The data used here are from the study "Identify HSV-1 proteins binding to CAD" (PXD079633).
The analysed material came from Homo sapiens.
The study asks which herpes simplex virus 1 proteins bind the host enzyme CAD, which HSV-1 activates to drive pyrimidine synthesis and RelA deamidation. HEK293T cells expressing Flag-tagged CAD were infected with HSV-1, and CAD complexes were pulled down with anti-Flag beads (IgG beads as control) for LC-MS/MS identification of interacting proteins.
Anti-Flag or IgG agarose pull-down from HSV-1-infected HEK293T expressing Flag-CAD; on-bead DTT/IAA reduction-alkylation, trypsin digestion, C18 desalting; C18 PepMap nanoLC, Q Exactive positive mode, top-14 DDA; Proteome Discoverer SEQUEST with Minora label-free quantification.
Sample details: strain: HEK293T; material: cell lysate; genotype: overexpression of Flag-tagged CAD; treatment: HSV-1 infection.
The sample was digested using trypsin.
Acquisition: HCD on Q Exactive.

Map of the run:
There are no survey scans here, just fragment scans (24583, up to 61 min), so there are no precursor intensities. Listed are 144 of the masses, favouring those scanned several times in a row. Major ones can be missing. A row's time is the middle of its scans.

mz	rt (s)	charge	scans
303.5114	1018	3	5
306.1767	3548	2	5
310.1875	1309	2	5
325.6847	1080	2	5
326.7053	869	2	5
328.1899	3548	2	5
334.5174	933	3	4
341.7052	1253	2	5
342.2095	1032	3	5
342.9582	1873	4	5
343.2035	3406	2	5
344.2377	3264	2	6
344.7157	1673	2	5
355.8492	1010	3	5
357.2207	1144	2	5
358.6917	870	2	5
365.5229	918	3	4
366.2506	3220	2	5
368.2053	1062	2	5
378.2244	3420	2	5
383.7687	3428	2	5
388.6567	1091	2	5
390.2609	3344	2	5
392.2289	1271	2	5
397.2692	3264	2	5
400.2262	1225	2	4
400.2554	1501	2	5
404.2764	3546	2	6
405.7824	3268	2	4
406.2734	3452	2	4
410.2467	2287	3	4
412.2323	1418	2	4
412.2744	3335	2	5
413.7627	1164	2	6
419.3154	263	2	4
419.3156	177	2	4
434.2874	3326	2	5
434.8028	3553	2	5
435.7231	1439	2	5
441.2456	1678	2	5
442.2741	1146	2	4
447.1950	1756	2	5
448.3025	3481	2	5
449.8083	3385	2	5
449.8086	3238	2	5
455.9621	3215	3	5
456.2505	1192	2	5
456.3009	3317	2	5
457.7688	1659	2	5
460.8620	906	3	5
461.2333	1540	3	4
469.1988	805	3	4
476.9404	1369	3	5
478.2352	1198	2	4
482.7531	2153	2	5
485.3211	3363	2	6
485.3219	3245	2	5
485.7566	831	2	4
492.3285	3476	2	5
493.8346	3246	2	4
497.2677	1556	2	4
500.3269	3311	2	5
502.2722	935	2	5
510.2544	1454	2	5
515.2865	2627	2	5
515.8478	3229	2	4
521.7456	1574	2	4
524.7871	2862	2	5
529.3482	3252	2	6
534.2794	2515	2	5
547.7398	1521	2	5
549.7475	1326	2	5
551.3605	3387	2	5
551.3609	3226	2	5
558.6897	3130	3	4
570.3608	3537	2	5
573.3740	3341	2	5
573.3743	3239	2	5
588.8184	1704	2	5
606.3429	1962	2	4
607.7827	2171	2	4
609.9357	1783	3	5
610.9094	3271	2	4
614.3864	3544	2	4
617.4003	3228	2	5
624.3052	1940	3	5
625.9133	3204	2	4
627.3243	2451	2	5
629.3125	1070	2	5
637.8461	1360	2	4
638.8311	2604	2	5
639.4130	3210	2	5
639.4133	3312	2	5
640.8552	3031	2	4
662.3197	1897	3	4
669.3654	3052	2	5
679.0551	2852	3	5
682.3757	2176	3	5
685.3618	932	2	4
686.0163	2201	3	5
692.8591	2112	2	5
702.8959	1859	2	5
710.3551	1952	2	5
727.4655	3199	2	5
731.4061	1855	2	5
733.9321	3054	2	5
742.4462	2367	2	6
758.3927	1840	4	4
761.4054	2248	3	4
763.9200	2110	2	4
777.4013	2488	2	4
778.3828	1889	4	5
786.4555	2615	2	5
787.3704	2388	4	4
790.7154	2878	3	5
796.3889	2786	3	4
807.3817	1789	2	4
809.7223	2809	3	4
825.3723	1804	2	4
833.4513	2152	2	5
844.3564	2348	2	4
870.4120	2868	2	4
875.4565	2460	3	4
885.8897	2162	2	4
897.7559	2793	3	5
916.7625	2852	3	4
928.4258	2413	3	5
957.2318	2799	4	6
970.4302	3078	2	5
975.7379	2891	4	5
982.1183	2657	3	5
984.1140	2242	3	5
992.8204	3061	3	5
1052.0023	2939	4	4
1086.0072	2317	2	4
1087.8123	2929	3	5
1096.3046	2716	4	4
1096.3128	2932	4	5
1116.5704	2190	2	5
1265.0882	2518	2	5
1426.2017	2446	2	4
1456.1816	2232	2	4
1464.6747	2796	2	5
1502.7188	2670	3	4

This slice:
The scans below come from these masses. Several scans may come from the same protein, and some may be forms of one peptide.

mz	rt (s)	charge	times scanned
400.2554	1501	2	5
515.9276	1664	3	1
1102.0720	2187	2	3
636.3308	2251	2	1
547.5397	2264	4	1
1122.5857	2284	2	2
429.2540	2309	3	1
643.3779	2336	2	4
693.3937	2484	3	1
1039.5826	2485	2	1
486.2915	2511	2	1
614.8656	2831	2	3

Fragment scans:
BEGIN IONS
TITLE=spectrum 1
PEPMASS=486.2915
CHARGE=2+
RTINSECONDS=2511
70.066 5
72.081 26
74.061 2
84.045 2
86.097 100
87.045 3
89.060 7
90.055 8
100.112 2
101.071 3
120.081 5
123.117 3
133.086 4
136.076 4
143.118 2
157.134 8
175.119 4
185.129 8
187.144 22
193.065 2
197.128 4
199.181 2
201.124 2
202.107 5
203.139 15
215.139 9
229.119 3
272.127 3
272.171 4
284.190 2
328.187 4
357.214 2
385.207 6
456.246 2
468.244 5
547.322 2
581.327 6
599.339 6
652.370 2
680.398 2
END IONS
Suggested sequence: TLGVDLVALA
Chance of being right: 70%
Matched peaks: 72.081 imm V; 74.061 a1; 86.097 imm L/I; 90.055 y1; 185.129 y2-H2O; 187.144 a2; 197.128 b2-H2O; 201.124 int. DL-CO; 203.139 y2; 215.139 b2; 229.119 int. DL; 328.187 int. VDL; 385.207 int. LGVD; 468.244 b5-H2O; 581.327 b6-H2O; 599.339 b6; 680.398 b7-H2O

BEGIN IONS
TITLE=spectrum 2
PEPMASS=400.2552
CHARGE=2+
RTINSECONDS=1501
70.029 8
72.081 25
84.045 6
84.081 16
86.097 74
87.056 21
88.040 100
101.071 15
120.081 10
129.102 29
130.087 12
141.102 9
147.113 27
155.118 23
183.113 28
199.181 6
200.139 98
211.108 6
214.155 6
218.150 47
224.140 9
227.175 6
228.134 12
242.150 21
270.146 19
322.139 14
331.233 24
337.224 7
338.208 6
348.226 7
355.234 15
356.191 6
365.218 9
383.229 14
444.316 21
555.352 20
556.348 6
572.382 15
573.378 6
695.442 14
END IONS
Suggested sequence: NLQLIAK
Chance of being right: 99%
Matched peaks: 84.045 imm Q-NH3; 84.081 imm K-NH3; 86.097 imm L/I; 87.056 a1; 101.071 imm Q; 129.102 y1-H2O; 130.087 y1-NH3; 147.113 y1; 199.181 int. LI-CO; 200.139 a2; 211.108 b2-NH3; 214.155 int. LQ-CO; 218.150 y2; 227.175 int. LI; 228.134 b2; 242.150 int. LQ; 331.233 y3; 355.234 int. LQL; 356.191 b3; 444.316 y4; 555.352 y5-NH3; 572.382 y5

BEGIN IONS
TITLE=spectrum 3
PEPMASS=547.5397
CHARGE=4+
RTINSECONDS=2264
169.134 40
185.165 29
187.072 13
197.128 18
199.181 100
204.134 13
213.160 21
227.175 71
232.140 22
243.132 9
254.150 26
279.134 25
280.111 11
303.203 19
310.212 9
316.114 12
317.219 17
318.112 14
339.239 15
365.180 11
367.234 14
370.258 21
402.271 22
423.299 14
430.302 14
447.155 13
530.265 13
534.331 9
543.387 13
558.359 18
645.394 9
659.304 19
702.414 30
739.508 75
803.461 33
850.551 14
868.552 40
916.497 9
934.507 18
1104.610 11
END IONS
Suggested sequence: VIMGEEVEPVGLMTGSGVVGVK
Chance of being right: 99%
Matched peaks: 185.165 a2; 213.160 b2; 254.150 int. PVG; 303.203 y3; 316.114 int. GEE; 318.112 int. MGE; 367.234 int. PVGL; 402.271 y4; 447.155 int. MGEE; 530.265 b5; 558.359 y6; 645.394 y7; 659.304 b6; 702.414 y8; 803.461 y9; 916.497 y10-H2O; 934.507 y10; 1104.610 y12
Probably co-isolated: LLEPVLLLGK [z=2] - 204.134 y2; 227.175 b2; 317.219 y3; 430.302 y4; 543.387 y5; 739.508 y7; 868.552 y8

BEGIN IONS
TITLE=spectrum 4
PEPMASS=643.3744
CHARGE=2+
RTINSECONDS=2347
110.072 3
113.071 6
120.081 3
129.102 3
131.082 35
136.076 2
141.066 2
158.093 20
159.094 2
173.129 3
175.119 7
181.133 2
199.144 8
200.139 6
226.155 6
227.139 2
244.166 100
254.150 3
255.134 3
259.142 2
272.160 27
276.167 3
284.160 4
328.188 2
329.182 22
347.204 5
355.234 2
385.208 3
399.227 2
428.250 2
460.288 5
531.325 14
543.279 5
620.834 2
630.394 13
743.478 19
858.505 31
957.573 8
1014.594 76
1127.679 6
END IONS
Suggested sequence: (cam)-TLGVDLVALATR
Chance of being right: 80%
Matched peaks: 131.082 a1; 158.093 y1-NH3; 159.094 y1-NH3 isotope; 175.119 y1; 244.166 a2; 254.150 b2-H2O; 259.142 y2-NH3; 272.160 b2; 276.167 y2; 328.188 int. VDL; 329.182 b3; 347.204 y3; 355.234 int. VALA; 385.208 int. LGVD; 399.227 int. DLVA; 428.250 b4; 460.288 y4; 531.325 y5; 543.279 b5; 630.394 y6; 743.478 y7; 858.505 y8; 957.573 y9; 1014.594 y10; 1127.679 y11

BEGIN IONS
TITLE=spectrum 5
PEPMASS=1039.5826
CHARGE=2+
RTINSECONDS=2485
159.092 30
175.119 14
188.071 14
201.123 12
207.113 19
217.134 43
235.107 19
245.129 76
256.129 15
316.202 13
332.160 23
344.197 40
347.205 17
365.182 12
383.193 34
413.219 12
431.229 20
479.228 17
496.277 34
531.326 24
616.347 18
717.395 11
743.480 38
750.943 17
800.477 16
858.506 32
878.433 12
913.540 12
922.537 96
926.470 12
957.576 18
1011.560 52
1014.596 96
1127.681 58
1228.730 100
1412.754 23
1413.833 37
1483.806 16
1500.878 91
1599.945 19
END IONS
Suggested sequence: SFPFVSK(cam)TLGVDLVALATR
Chance of being right: 90%
Matched peaks: 175.119 y1; 207.113 a2; 217.134 int. FP-CO; 235.107 b2; 245.129 int. FP; 332.160 b3; 344.197 int. PFV; 347.205 y3; 431.229 int. PFVS; 479.228 b4; 531.326 y5; 616.347 int. PFVSK(cam); 717.395 int. PFVSK(cam)T; 743.480 y7; 750.943 y14++; 800.477 y15++; 858.506 y8; 913.540 y17-H2O++; 922.537 y17++; 957.576 y9; 1014.596 y10; 1127.681 y11; 1228.730 y12; 1413.833 y13; 1500.878 y14; 1599.945 y15

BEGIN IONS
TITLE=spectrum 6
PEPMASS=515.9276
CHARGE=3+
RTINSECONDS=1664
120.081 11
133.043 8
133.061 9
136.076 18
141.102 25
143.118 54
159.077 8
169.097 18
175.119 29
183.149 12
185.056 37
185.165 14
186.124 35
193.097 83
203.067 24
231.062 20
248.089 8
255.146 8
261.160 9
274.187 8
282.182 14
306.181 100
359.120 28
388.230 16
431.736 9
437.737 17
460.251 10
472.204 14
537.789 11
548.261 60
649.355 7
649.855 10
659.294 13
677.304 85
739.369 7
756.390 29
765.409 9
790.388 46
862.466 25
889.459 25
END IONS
Suggested sequence: DDQLK(cam)VIEC(cam)NVR
Chance of being right: 90%
Matched peaks: 133.043 imm C(cam); 175.119 y1; 203.067 a2; 231.062 b2; 274.187 y2; 359.120 b3; 388.230 y3; 472.204 b4; 537.789 y8++; 548.261 y4; 649.355 y10-H2O++; 649.855 y10-H2O++ isotope; 659.294 y5-H2O; 677.304 y5; 739.369 b6-NH3; 756.390 b6; 790.388 y6; 889.459 y7

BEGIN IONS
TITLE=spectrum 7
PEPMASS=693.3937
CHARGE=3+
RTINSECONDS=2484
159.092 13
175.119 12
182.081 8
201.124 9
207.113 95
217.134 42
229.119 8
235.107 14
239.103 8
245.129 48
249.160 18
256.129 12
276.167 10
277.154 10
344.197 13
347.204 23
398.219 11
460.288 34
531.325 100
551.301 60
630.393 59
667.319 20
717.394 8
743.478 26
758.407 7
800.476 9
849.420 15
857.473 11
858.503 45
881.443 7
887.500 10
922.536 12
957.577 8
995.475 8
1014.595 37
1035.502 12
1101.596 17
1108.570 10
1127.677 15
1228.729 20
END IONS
The same neutral mass as scan 5, at another charge and at about the same time. Recurring here: that scan's y7, y8, y9, y10, y11, y12, y15++ and y17++.
Suggested sequence: SFPFVSK(cam)TLGVDLVALATR
Chance of being right: 70%
Matched peaks: 175.119 y1; 201.124 int. DL-CO; 207.113 a2; 217.134 int. FP-CO; 229.119 int. DL; 235.107 b2; 245.129 int. FP; 276.167 y2; 344.197 int. PFV; 347.204 y3; 460.288 y4; 531.325 y5; 630.393 y6; 717.394 int. PFVSK(cam)T; 743.478 y7; 800.476 y15++; 858.503 y8; 922.536 y17++; 957.577 y9; 1014.595 y10; 1127.677 y11; 1228.729 y12

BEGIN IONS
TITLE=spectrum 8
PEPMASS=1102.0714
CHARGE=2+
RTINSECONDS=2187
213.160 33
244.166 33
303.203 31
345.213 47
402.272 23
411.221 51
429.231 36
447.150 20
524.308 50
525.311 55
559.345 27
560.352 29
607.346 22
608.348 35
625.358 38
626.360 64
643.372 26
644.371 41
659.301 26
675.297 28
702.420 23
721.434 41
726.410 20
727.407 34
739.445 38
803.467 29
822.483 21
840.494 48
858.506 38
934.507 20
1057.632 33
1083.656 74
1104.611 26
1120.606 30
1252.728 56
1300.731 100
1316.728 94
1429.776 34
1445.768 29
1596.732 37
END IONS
Compared with scan 3, the neutral mass is about 16.00 Da heavier. Recurring here: scan 3's b2, y3, y4, y8, y9, y10 and y12. Shifted by that mass: scan 3's b6 to 675.297.
Suggested sequence: VIM(ox)GEEVEPVGLMTGSGVVGVK
Chance of being right: 80%
Other possibilities: VIMGEEVEPVGLM(ox)TGSGVVGVK (5%)
Matched peaks (best match): 213.160 b2; 303.203 y3; 402.272 y4; 675.297 b6; 702.420 y8; 803.467 y9; 934.507 y10; 1104.611 y12; 1300.731 y14; 1429.776 y15

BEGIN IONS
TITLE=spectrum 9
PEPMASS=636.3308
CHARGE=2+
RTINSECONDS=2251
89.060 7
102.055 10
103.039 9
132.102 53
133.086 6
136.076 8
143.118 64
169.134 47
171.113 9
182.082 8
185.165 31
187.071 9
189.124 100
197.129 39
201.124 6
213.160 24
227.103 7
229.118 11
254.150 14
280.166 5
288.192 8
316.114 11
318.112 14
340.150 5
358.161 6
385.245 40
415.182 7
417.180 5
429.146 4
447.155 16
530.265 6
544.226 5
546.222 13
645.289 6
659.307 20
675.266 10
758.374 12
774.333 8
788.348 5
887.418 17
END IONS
Compared with scan 3, this peptide measures about 915.48 Da lighter. Shared peaks include scan 3's b2, b5 and b6. Shifted by that mass: scan 3's y12 to 189.124 (y2 here).
Suggested sequence: VIMGEEVEPVGL
Chance of being right: 99%
Matched peaks: 102.055 imm E; 132.102 y1; 169.134 int. PV-CO; 171.113 y2-H2O; 185.165 a2; 187.071 int. GE; 189.124 y2; 197.129 int. PV; 201.124 int. EV-CO; 213.160 b2; 227.103 int. EP; 229.118 int. EV; 254.150 int. PVG; 288.192 y3; 316.114 int. GEE; 318.112 int. MGE; 340.150 int. EEV-H2O; 358.161 int. EEV; 385.245 y4; 415.182 int. GEEV; 447.155 int. MGEE; 530.265 b5; 659.307 b6; 758.374 b7; 887.418 b8

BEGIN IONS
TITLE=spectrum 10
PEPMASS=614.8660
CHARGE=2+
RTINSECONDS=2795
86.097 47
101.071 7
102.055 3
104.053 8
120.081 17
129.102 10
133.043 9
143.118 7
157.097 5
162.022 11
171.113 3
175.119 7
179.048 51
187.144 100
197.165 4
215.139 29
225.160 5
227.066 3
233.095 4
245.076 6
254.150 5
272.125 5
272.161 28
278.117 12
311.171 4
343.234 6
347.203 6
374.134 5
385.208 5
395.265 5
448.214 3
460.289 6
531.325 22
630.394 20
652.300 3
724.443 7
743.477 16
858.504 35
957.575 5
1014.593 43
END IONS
Against scan 5, this peptide measures about 849.43 Da lighter. The peaks in common include scan 5's y1, y3, y5, y7, y8, y9 and y10.
Suggested sequence: TLGVDLVALATR
Chance of being right: 99%
Matched peaks: 86.097 imm L/I; 129.102 int. GV-CO; 143.118 int. LG-CO; 157.097 int. GV; 171.113 int. LG; 175.119 y1; 187.144 a2; 215.139 b2; 254.150 b3-H2O; 272.125 int. GVD; 272.161 b3; 347.203 y3; 385.208 int. LGVD; 460.289 y4; 531.325 y5; 630.394 y6; 743.477 y7; 858.504 y8; 957.575 y9; 1014.593 y10

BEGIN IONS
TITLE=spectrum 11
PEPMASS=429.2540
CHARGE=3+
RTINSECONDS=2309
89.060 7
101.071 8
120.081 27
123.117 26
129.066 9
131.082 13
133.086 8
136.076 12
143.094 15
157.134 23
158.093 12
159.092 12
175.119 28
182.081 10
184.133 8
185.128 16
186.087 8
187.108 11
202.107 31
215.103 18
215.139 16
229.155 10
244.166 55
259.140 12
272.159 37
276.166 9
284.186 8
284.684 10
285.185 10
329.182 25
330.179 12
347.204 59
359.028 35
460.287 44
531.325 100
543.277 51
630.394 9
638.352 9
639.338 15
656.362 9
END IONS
Suggested sequence: (cam)-TLGVDLVALATR
Chance of being right: 50%
Other possibilities: TLGVD(cam)LVALATR (15%)
Matched peaks (best match): 131.082 a1; 157.134 int. AL-CO; 158.093 y1-NH3; 175.119 y1; 185.128 int. AL; 187.108 int. VD-CO; 215.103 int. VD; 244.166 a2; 259.140 y2-NH3; 272.159 b2; 276.166 y2; 329.182 b3; 330.179 y3-NH3; 347.204 y3; 460.287 y4; 531.325 y5; 543.277 b5; 630.394 y6; 638.352 b6-H2O; 656.362 b6

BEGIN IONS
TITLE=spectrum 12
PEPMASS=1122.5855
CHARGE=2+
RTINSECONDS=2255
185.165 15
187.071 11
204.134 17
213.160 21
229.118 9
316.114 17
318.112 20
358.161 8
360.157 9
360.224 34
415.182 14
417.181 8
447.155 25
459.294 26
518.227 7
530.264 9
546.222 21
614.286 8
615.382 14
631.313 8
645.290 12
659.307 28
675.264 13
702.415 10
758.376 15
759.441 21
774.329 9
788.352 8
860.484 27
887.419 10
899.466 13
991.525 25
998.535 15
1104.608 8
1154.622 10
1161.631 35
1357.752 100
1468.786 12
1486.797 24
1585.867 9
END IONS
Suggested sequence: none found

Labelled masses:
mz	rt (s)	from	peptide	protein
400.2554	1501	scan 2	NLQLIAK	CAD
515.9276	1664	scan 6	DDQLK(cam)VIEC(cam)NVR	CAD
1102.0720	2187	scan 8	VIM(ox)GEEVEPVGLMTGSGVVGVK (site uncertain)	CAD
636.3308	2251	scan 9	VIMGEEVEPVGL	CAD
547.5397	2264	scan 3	VIMGEEVEPVGLMTGSGVVGVK	CAD
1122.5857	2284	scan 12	unknown	-
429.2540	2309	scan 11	(cam)-TLGVDLVALATR (only a guess)	CAD, if the peptide is right
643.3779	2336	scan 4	(cam)-TLGVDLVALATR (uncertain)	CAD, if the peptide is right
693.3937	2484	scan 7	SFPFVSK(cam)TLGVDLVALATR (uncertain)	CAD, if the peptide is right
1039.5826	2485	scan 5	SFPFVSK(cam)TLGVDLVALATR	CAD
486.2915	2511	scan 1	TLGVDLVALA (uncertain)	CAD, if the peptide is right
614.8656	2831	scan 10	TLGVDLVALATR	CAD

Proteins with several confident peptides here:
- Scans 2, 3, 5, 6, 8, 9 and 10: 6 peptides of Multifunctional protein CAD (CAD, P27708). These scans cover residues 1200-1218 and 1222-1262 of its 2225 residues. Scans 1, 4, 7 and 11 may belong here too.